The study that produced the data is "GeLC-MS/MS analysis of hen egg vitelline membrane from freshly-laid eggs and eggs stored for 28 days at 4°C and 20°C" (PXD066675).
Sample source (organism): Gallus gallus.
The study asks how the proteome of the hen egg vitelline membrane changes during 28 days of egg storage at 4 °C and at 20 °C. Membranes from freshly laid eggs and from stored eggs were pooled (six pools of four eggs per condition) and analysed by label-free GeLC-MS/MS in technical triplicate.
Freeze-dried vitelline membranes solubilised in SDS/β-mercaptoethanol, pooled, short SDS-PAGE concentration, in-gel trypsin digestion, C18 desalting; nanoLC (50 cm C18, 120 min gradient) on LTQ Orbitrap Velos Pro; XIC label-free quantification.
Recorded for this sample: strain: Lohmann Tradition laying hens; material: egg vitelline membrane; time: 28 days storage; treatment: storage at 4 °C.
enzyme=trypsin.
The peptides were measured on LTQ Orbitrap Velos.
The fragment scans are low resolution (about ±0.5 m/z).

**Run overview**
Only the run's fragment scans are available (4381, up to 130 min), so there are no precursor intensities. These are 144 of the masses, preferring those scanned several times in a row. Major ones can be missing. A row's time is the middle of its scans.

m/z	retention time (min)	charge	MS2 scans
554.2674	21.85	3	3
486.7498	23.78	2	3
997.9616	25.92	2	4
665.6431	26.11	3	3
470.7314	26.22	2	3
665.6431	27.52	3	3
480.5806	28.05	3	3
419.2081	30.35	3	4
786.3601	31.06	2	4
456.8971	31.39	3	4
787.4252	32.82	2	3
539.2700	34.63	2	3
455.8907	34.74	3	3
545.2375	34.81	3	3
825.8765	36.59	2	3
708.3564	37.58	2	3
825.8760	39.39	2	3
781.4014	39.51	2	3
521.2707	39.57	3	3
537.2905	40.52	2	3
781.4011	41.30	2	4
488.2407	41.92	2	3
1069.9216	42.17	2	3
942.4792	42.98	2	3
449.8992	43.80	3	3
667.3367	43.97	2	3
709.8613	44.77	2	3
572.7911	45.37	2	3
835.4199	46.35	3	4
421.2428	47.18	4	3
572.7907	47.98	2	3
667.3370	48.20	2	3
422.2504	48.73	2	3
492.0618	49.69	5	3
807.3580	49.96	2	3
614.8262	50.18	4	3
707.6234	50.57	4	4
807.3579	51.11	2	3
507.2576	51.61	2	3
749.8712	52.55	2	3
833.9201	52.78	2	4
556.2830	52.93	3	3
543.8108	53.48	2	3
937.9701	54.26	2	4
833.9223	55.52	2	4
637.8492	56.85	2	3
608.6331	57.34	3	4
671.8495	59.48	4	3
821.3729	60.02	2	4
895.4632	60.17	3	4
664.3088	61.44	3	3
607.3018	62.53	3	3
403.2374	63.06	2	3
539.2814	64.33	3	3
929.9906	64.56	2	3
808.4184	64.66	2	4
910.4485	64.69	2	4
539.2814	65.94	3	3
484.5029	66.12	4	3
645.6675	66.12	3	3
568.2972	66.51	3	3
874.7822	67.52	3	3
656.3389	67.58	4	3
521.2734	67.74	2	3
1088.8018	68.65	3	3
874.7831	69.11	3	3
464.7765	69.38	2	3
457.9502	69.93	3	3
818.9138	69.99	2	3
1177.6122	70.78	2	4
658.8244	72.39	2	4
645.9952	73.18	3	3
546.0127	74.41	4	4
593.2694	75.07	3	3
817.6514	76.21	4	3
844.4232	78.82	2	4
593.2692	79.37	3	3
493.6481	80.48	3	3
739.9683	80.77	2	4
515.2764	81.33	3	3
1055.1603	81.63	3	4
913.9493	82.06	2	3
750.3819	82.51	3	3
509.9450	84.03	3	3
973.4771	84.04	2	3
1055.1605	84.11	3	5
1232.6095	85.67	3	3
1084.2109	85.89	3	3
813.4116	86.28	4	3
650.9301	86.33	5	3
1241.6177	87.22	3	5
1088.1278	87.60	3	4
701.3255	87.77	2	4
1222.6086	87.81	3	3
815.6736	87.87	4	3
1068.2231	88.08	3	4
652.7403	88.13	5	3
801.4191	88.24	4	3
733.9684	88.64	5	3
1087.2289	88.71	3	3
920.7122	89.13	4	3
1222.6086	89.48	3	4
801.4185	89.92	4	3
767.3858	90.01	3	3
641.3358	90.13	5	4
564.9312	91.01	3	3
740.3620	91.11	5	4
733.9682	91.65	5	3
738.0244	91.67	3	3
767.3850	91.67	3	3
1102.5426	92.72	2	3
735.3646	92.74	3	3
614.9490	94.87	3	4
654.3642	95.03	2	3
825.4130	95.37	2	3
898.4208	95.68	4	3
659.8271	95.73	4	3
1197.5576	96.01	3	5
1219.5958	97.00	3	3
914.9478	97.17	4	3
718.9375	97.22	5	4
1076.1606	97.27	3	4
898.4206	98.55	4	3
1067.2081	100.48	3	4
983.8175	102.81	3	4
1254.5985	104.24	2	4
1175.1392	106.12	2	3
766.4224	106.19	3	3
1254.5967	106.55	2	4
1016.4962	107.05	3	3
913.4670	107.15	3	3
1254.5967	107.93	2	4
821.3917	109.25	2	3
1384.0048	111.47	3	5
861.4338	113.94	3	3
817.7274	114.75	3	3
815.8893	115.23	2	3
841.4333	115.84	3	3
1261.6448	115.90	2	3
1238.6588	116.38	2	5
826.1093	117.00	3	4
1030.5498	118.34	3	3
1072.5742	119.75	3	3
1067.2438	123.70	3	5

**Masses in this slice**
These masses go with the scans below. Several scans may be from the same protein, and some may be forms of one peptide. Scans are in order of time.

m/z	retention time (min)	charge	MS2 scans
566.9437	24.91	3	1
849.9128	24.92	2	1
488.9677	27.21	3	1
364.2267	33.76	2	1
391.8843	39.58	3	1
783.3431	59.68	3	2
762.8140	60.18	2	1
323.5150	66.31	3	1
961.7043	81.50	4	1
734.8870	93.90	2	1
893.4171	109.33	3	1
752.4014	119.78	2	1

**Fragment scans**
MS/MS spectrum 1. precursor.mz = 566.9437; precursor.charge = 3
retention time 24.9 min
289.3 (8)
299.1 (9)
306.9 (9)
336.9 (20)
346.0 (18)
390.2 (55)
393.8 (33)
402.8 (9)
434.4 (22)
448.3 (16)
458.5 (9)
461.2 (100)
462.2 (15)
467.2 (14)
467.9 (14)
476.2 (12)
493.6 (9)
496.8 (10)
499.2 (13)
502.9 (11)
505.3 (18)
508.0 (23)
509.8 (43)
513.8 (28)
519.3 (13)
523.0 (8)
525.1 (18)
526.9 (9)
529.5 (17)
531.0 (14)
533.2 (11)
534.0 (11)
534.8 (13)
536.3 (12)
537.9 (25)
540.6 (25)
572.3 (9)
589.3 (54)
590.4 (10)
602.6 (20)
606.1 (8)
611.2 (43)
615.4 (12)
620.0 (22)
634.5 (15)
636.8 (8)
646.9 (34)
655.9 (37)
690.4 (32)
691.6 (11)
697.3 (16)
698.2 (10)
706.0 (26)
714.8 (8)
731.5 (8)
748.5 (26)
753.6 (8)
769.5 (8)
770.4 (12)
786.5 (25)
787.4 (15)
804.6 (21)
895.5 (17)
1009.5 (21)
Rank 1: AAKFESNFNTQATNR
P(correct): 99%
Source protein: Lysozyme C (LYZ, P00698)
Annotation:
y2	289.3
y3	390.2
y7-18^2+	393.8
y7^2+	402.8
b8^2+	448.3
y4	461.2
y4 isotope	462.2
y8^2+	476.2
b9^2+	505.3
y5-17	572.3
y5	589.3
y5 isotope	590.4
b11^2+	620.0
y6	690.4
y6 isotope	691.6
b13^2+ or y12-18^2+	706.0
y12^2+	714.8
b7-17	731.5
b8	895.5
b9	1009.5

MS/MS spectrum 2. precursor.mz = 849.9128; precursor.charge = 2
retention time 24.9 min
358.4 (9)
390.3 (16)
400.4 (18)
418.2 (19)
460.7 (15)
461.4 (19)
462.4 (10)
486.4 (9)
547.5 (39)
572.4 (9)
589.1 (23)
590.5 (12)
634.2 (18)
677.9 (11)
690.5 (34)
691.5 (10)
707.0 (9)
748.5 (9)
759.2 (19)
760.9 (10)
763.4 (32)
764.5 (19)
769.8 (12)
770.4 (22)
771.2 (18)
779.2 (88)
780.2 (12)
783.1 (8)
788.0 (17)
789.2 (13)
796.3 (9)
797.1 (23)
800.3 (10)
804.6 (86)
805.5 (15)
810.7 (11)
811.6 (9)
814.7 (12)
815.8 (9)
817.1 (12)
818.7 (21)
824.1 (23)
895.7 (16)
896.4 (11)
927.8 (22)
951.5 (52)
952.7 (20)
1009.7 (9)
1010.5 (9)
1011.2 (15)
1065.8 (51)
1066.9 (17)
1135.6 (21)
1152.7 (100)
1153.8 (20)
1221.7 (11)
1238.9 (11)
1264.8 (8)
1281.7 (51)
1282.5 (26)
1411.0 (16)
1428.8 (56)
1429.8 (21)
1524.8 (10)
The same neutral mass as scan 1, at another charge and at about the same time. Shared peaks include that scan's b8, b9, y3, y4 and y6.
Rank 1: AAKFESNFNTQATNR
P(correct): 99%
Source protein: Lysozyme C (LYZ, P00698)
Annotation:
y3	390.3
b4-18	400.4
b4	418.2
y4	461.4
b5	547.5
y5-17	572.4
b6	634.2
y6	690.5
y6 isotope	691.5
b7	748.5
y13^2+	779.2
y7	804.6
y7 isotope	805.5
y14^2+	814.7
b8	895.7
y8	951.5
b9	1009.7
y9	1065.8
y9 isotope	1066.9
y10-17	1135.6
y10	1152.7
y10 isotope	1153.8
b11-17	1221.7
b11	1238.9
y11-17	1264.8
y11	1281.7
y11 isotope	1282.5
y12	1428.8
y12 isotope	1429.8
b14	1524.8

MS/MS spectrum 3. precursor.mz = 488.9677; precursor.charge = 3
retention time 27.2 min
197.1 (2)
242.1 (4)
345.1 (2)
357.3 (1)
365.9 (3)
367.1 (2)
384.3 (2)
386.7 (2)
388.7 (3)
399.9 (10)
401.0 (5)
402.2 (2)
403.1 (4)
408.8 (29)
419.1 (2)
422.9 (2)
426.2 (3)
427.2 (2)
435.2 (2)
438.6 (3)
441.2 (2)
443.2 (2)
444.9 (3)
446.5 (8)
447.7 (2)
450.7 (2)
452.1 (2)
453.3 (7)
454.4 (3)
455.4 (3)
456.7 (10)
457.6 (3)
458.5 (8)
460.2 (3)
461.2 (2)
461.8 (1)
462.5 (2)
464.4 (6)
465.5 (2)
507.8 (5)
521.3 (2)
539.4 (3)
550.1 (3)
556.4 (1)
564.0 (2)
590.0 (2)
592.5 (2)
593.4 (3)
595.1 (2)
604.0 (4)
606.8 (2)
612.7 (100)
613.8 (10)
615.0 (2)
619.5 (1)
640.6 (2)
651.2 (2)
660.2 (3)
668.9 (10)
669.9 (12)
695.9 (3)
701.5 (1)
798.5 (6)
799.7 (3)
Rank 1: KLPLSKPPLGTASR
P(correct): 99%
Source protein: Collagen alpha-1(XVIII) chain (A0A8V0ZQJ6)
Annotation:
b2	242.1
y8^2+	399.9
y12^3+	408.8
b5	539.4
y12^2+	612.7
y13^2+	668.9
y8	798.5
y8 isotope	799.7

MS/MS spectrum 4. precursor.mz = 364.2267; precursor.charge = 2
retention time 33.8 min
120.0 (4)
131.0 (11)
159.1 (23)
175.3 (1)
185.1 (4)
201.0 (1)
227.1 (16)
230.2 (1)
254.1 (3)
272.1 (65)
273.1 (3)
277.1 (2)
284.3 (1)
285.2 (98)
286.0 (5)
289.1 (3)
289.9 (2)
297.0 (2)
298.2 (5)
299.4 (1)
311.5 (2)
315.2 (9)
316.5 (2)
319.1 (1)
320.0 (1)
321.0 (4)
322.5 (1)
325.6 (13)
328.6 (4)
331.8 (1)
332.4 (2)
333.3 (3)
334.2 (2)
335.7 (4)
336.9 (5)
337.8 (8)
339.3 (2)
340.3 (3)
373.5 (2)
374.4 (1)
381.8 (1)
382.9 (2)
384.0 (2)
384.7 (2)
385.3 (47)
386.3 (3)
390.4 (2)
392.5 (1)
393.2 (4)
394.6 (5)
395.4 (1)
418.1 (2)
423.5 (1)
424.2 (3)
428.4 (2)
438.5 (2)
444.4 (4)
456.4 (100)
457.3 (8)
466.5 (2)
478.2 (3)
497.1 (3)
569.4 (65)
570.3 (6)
Rank 1: SAILAPR
P(correct): 98%
Source protein: PH domain-containing protein (LOC421441, A0A8V0ZHL1)
Annotation:
a2	131.0
b2	159.1
y2 or b3	272.1
y5^2+	285.2
b4	385.3
b4 isotope	386.3
y4	456.4
y4 isotope	457.3
y5	569.4
y5 isotope	570.3

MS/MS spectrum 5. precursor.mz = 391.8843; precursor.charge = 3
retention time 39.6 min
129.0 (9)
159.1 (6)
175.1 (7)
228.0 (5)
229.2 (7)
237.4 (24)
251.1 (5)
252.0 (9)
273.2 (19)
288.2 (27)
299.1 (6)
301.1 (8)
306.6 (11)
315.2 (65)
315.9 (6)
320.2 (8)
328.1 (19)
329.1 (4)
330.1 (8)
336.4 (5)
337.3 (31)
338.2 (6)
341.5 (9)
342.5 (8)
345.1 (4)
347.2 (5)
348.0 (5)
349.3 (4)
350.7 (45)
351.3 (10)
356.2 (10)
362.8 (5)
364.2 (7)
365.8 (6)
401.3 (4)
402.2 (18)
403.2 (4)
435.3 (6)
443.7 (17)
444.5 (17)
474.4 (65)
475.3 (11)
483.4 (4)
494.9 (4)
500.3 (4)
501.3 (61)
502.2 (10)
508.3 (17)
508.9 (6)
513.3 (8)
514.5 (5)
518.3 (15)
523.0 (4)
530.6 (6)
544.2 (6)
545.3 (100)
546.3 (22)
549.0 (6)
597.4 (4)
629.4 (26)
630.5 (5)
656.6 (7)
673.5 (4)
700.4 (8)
Rank 1: KGTDVQAWIR
P(correct): 99%
Source protein: Lysozyme C (LYZ, P00698)
Annotation:
immonium W	159.1
y1	175.1
y4^2+	273.2
y2	288.2
b6^2+	315.2
y5^2+	337.3
b7^2+	350.7
b4	402.2
b4 isotope	403.2
b8^2+	443.7
y7^2+	444.5
y3	474.4
y3 isotope	475.3
y8^2+	494.9
b9^2+	500.3
b5	501.3
b5 isotope	502.2
y4	545.3
y4 isotope	546.3
b6	629.4
b6 isotope	630.5
y5	673.5
b7	700.4

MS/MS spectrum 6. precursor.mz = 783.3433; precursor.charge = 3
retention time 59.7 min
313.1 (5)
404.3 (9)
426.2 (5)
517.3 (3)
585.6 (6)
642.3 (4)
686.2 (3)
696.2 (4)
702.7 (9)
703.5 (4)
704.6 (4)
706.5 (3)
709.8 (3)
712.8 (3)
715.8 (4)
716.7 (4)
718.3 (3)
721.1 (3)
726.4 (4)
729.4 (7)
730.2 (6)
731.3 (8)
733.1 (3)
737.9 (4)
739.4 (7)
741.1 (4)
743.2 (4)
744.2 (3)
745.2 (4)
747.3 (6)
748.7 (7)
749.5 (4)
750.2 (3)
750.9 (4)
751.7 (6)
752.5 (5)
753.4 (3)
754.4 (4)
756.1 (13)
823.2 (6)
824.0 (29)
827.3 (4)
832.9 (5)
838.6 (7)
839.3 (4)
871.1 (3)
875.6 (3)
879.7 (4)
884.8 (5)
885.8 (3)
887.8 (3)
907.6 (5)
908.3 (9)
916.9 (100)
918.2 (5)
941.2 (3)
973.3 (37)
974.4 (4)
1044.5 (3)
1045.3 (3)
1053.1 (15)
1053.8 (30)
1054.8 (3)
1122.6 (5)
Rank 1: NEC[Carbamidomethyl]IWTDM[Oxidation]LSNFGHSGHQAK
P(correct): 90%
Source protein: Metalloproteinase inhibitor 3 (TIMP3, P26652)
Annotation:
b3	404.3
b4	517.3
y18^3+	702.7
y16^2+	916.9
y17^2+	973.3
y18^2+	1053.1

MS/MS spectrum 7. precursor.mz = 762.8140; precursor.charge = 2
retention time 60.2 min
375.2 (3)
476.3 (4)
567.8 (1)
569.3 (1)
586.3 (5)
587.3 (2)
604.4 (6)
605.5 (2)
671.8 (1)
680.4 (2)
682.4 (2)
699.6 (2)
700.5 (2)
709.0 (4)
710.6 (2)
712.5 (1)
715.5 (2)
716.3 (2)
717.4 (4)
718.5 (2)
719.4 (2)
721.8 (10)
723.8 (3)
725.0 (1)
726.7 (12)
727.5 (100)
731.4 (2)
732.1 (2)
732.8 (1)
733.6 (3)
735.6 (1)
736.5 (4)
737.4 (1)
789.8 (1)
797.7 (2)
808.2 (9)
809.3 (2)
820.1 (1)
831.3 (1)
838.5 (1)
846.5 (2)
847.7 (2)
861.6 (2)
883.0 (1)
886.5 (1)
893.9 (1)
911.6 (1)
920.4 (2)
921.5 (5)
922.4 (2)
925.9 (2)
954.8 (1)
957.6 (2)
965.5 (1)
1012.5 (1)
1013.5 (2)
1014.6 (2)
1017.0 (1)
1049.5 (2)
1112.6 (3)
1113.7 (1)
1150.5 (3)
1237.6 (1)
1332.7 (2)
Rank 1: C[Pyro-carbamidomethyl]SC[Carbamidomethyl]C[Carbamidomethyl]QEIQTSIR
P(correct): 70%
Source protein: Mucin-5AC (A0A8V1A049), if the peptide is right
Annotation:
y3	375.2
y4	476.3
y5-18	586.3
y5	604.4
y5 isotope	605.5
y6-18	699.6
y6	717.4
y6 isotope	718.5
b6	808.2
b6 isotope	809.3
b7	921.5
b7 isotope	922.4
b9	1150.5

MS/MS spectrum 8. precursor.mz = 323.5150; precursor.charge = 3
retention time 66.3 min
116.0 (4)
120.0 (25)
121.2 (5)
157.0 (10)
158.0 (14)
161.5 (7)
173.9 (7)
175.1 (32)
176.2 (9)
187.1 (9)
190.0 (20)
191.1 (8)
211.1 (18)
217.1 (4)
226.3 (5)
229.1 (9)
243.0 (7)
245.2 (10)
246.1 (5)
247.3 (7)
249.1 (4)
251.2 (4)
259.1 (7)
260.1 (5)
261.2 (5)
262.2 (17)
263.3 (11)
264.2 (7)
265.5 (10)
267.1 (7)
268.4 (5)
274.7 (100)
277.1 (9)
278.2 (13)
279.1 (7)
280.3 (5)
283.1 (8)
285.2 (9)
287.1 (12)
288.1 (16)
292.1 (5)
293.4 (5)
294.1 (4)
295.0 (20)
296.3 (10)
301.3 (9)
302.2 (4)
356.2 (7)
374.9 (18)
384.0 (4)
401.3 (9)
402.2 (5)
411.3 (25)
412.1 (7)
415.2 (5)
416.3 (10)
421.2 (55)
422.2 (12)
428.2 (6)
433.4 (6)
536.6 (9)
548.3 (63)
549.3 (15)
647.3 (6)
Rank 1: HALVQWSK
P(correct): 90%
Source protein: Immunoglobulin superfamily containing leucine rich repeat 2 (ISLR2, A0A8V0ZPK6)
Annotation:
y4^2+	274.7
y7^2+	416.3
b4	421.2
b4 isotope	422.2
y4	548.3
y5	647.3

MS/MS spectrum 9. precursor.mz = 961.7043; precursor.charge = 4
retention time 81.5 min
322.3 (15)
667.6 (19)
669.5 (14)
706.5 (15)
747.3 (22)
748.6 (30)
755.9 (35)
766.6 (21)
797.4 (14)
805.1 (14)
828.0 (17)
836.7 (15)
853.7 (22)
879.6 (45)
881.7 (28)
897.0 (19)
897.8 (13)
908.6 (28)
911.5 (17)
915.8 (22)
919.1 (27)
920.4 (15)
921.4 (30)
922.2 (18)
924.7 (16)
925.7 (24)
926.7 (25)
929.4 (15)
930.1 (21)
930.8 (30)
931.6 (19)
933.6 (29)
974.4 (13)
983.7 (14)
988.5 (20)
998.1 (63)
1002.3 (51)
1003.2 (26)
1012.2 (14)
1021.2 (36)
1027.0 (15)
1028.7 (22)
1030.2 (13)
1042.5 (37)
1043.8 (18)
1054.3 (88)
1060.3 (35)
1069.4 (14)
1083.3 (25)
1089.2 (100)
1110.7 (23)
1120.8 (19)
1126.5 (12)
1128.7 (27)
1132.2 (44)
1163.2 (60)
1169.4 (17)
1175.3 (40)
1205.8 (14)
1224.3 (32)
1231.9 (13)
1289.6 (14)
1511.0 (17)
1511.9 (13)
Rank 1: ISQAVHAAHAEINEAGREVVGS[Phospho]AEAGVDAASVSEEFR
P(correct): 45%
Runners-up: IS[Phospho]QAVHAAHAEINEAGREVVGSAEAGVDAASVSEEFR - 30%
The fragments leave the site open.
Source protein: Ovalbumin (SERPINB14, P01012), if the peptide is right
Annotation (best match):
y2	322.3
y13^2+	669.5
y6	766.6
b24^3+	836.7
y8	924.7
y18^2+	930.8
b29^3+	974.4
b19-18^2+	983.7
b30^3+	998.1
b31^3+	1027.0
b20^2+	1042.5
b32^3+	1060.3
b33^3+	1089.2
y10	1110.7
b34^3+	1132.2
b35^3+	1175.3
b36^3+	1224.3
b25^2+	1289.6

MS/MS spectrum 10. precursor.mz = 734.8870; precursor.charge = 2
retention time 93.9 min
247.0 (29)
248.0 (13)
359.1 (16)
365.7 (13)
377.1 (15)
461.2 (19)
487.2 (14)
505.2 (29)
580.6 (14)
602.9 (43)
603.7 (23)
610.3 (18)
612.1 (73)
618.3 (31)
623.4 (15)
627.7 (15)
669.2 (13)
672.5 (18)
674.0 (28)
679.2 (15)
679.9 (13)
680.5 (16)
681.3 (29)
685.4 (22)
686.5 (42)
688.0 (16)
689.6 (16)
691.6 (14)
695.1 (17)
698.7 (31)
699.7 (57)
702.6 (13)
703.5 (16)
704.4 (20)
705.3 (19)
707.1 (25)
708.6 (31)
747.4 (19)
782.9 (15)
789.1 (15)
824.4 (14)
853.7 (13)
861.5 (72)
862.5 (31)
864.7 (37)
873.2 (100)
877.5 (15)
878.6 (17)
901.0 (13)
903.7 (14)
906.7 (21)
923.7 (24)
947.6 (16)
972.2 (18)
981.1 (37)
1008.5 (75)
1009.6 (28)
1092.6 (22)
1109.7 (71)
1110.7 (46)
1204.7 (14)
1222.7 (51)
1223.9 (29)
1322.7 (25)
Rank 1: VFLTFNELQETK
P(correct): 99%
Source protein: Semaphorin-3C (SEMA3C, O42236)
Annotation:
b2	247.0
y3-18	359.1
y3	377.1
b4	461.2
y4-18	487.2
y4	505.2
y10^2+	612.1
y5	618.3
y11^2+	685.4
b6-18	704.4
y6	747.4
y7	861.5
y7 isotope	862.5
b8-17	947.6
y8	1008.5
y8 isotope	1009.6
b9	1092.6
y9	1109.7
y9 isotope	1110.7
b10-17 or y10-18	1204.7
y10	1222.7
y10 isotope	1223.9
b11	1322.7

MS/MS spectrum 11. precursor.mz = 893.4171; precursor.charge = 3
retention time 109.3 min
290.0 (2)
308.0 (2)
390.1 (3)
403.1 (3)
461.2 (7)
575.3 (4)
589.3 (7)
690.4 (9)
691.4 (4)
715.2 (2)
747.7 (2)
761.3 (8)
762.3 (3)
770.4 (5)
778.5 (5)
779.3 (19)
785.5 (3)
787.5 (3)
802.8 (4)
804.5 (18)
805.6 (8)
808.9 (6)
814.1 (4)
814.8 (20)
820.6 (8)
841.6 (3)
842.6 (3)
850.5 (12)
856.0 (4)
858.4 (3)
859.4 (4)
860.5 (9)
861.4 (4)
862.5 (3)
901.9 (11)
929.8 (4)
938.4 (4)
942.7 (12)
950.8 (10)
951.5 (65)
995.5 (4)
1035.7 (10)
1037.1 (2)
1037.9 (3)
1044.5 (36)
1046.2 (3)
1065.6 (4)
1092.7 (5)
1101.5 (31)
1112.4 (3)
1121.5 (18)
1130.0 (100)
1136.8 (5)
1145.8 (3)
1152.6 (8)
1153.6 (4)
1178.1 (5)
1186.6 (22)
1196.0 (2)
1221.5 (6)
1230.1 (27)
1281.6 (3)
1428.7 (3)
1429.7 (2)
Against scan 2, the neutral mass is about 979.42 Da heavier. Recurring here: that scan's y6, y7, y8, y9, y10, y11, y12 and y13^2+.
Rank 1: GYSLGNWVCAAKFESNFNTQATNR
P(correct): 99%
Source protein: Lysozyme C (LYZ, P00698)
Annotation:
y3	390.1
b6-17	575.3
y5	589.3
y6	690.4
y6 isotope	691.4
b7-17	761.3
b7-17 isotope	762.3
b7	778.5
y13^2+	779.3
y7-17	787.5
y7	804.5
y7 isotope	805.6
b8-18	859.4
b8-17	860.5
b8-17 isotope	861.4
y16^2+	901.9
y17^2+	950.8
y8	951.5
y18^2+	1044.5
y9	1065.6
y19^2+	1101.5
y10	1152.6
y10 isotope	1153.6
y11	1281.6
y12	1428.7
y12 isotope	1429.7

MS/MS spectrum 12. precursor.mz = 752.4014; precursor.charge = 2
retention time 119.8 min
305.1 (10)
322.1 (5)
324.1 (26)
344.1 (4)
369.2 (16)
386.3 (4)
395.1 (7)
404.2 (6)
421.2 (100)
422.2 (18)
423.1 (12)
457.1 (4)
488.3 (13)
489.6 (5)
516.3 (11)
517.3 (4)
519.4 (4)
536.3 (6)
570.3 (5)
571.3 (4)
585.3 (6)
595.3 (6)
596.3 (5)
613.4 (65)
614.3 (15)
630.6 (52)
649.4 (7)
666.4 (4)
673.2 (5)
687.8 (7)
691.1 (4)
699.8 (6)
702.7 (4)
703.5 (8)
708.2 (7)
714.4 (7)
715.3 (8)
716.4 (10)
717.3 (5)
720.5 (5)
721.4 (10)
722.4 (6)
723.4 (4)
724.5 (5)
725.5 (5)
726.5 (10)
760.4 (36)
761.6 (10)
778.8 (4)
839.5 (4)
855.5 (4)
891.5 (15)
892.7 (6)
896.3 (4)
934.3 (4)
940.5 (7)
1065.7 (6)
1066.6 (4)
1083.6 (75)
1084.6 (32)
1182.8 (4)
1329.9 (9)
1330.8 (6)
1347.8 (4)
Rank 1: unidentified

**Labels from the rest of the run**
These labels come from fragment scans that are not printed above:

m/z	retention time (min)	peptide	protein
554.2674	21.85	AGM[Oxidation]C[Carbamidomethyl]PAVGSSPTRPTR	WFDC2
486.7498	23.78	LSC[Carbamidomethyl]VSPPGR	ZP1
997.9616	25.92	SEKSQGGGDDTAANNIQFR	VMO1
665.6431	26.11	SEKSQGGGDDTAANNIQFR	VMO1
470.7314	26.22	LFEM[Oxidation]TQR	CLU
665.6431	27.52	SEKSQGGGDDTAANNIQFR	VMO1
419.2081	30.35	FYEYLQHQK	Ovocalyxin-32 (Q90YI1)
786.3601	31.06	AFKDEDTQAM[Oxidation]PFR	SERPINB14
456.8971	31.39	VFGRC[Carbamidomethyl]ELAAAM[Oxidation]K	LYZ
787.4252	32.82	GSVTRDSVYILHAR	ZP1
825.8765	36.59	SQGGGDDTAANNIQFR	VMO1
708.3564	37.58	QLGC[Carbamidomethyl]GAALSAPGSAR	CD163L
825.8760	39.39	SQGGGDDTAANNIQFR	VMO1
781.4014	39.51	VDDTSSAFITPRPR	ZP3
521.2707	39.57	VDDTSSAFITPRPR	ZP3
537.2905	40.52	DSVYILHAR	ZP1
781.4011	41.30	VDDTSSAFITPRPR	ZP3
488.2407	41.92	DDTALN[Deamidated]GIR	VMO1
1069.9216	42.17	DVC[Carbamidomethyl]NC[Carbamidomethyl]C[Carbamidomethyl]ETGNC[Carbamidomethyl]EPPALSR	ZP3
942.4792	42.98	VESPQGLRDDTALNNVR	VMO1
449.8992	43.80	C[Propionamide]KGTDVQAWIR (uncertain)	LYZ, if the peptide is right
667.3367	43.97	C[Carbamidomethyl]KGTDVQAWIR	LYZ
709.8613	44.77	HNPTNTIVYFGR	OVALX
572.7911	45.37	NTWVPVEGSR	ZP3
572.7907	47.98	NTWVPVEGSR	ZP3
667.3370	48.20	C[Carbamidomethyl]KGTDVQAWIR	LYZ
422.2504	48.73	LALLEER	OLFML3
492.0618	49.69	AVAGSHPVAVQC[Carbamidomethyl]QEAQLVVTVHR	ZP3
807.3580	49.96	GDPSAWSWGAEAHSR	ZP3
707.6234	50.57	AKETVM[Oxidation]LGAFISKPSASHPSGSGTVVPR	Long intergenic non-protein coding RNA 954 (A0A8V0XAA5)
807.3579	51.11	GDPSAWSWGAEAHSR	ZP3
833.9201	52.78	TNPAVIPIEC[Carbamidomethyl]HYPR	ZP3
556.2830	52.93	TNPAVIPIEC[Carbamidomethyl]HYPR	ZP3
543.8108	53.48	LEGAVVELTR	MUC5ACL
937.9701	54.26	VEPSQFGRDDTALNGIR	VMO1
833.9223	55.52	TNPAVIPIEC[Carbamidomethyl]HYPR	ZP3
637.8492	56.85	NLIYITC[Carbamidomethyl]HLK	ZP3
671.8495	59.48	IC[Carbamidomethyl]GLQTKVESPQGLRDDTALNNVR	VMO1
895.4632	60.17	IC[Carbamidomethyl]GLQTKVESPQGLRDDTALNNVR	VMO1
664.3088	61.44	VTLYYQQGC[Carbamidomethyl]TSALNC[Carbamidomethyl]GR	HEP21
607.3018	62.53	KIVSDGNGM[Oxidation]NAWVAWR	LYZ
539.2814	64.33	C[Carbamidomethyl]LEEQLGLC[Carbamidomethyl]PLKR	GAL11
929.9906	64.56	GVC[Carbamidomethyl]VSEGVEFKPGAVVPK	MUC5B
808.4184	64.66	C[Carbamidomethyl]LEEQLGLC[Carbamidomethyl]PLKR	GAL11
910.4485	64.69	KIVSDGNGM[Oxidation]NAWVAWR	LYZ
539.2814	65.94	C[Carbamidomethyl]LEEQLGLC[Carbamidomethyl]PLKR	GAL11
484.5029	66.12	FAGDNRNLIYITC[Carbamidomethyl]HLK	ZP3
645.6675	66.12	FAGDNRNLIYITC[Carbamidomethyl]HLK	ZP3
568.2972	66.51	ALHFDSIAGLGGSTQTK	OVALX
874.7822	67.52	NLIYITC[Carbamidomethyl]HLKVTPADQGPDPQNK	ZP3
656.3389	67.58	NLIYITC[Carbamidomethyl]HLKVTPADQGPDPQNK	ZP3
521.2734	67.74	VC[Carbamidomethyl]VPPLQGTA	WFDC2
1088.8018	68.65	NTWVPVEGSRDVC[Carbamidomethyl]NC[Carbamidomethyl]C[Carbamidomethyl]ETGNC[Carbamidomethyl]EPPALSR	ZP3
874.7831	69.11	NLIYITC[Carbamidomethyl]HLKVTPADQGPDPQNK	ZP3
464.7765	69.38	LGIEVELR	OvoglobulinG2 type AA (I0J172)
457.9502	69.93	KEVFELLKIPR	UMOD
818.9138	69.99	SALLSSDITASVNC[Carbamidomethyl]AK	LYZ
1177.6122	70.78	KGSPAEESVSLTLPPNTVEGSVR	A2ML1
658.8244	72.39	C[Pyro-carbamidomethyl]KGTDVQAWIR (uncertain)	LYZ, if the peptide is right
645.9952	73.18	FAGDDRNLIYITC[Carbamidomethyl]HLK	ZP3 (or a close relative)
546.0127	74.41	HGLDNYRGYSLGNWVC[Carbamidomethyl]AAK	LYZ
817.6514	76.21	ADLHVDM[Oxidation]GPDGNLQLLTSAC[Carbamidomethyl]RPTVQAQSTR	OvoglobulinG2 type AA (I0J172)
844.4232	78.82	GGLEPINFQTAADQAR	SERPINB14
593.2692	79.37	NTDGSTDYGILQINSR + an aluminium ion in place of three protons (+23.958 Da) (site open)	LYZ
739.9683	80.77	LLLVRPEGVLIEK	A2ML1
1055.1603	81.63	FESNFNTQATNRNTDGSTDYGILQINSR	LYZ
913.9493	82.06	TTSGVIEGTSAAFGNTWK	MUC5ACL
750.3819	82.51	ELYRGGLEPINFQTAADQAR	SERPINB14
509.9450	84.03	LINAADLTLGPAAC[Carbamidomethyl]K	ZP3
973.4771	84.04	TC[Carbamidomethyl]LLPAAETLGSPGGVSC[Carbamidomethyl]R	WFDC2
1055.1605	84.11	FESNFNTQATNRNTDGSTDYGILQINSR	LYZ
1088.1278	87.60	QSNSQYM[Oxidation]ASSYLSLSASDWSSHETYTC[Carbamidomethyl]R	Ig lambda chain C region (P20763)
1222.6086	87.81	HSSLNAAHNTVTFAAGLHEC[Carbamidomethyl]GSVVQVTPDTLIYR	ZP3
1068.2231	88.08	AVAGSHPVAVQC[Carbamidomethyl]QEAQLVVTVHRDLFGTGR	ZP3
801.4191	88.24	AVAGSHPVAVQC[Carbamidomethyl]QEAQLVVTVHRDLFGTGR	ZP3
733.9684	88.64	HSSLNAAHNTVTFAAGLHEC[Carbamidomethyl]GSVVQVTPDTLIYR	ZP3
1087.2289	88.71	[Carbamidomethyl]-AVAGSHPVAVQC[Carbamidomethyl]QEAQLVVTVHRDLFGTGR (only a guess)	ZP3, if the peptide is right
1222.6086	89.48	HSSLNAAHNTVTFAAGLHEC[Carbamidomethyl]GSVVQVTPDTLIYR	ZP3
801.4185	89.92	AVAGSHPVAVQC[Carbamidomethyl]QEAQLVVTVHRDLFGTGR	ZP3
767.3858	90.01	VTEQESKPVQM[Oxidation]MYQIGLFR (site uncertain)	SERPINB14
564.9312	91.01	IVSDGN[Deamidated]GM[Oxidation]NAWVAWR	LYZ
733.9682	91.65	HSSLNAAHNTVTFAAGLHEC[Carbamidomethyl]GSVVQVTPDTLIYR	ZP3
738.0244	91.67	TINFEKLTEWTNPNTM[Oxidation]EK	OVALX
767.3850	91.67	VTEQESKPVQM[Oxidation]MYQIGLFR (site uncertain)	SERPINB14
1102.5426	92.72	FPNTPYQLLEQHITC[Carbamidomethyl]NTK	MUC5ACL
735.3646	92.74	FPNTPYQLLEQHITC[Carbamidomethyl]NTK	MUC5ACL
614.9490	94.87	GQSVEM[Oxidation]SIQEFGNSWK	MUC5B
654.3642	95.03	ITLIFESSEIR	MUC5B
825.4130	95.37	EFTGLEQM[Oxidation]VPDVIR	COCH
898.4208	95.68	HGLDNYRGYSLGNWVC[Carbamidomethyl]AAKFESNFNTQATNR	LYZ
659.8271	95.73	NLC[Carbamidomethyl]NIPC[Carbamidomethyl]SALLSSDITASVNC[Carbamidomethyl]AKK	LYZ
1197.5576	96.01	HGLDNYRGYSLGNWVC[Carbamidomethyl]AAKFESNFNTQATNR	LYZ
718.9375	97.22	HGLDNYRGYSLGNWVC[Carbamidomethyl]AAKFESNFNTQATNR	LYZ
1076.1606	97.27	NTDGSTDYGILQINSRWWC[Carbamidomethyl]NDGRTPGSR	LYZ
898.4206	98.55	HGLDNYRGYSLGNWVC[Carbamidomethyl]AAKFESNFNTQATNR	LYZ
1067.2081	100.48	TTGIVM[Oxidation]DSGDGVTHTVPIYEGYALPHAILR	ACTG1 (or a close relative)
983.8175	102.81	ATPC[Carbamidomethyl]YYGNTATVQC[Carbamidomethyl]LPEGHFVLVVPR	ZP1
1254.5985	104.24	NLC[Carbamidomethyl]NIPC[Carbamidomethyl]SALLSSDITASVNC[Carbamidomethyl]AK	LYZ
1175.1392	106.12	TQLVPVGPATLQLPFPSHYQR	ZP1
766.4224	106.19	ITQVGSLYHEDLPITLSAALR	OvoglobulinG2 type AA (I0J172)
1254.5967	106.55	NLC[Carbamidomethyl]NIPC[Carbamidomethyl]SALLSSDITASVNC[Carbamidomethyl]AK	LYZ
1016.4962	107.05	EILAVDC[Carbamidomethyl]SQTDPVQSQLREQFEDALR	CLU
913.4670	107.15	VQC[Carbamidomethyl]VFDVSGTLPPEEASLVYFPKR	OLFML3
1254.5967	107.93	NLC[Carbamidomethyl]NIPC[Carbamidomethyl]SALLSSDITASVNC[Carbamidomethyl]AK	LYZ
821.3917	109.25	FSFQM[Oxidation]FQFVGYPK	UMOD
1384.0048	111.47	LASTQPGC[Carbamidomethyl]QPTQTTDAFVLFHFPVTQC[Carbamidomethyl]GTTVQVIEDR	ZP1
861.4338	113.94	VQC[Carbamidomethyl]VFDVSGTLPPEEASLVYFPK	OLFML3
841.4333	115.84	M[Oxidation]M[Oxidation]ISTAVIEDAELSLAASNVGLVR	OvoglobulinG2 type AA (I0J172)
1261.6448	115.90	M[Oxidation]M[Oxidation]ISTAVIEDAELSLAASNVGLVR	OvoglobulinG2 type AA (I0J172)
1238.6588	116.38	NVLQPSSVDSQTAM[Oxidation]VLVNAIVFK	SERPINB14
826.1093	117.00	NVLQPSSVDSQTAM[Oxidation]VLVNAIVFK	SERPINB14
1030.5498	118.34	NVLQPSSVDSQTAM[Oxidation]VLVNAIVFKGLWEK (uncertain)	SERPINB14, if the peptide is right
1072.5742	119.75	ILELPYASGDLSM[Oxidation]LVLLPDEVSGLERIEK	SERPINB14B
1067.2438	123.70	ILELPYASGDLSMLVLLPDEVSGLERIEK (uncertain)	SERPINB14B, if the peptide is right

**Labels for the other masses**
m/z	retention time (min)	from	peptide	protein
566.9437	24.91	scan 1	AAKFESNFNTQATNR	LYZ
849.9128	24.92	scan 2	AAKFESNFNTQATNR	LYZ
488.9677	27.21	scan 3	KLPLSKPPLGTASR	Collagen alpha-1(XVIII) chain (A0A8V0ZQJ6)
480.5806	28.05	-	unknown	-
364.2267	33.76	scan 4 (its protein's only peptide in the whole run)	SAILAPR	PH domain-containing protein (A0A8V0ZHL1) (rests on one peptide)
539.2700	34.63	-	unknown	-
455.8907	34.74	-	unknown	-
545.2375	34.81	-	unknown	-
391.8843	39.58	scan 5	KGTDVQAWIR	LYZ
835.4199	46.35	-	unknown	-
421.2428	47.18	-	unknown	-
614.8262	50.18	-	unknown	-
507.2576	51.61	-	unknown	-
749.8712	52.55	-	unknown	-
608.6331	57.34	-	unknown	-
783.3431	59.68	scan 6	NEC[Carbamidomethyl]IWTDM[Oxidation]LSNFGHSGHQAK	TIMP3
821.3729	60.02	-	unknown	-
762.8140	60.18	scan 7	C[Pyro-carbamidomethyl]SC[Carbamidomethyl]C[Carbamidomethyl]QEIQTSIR (uncertain)	Mucin-5AC (A0A8V1A049), if the peptide is right
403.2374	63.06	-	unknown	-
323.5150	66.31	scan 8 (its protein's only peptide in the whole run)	HALVQWSK	ISLR2 (rests on one peptide)
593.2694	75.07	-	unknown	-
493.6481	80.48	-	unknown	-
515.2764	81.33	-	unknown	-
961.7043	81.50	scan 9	ISQAVHAAHAEINEAGREVVGS[Phospho]AEAGVDAASVSEEFR (only a guess)	SERPINB14, if the peptide is right
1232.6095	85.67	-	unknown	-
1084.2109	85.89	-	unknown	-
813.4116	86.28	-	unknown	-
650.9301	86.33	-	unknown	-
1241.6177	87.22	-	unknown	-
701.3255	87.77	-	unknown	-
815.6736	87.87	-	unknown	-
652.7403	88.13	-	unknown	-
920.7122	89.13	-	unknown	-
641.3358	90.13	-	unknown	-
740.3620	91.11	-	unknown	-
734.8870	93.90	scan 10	VFLTFNELQETK	SEMA3C
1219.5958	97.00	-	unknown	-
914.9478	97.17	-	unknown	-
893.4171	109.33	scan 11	GYSLGNWVCAAKFESNFNTQATNR	LYZ
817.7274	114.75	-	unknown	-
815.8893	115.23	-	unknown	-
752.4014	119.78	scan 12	unknown	-

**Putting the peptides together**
- Scans 1, 2, 5 and 11: 3 peptides of Lysozyme C (LYZ, P00698). These scans cover residues 40-63 and 134-143 of its 147 residues.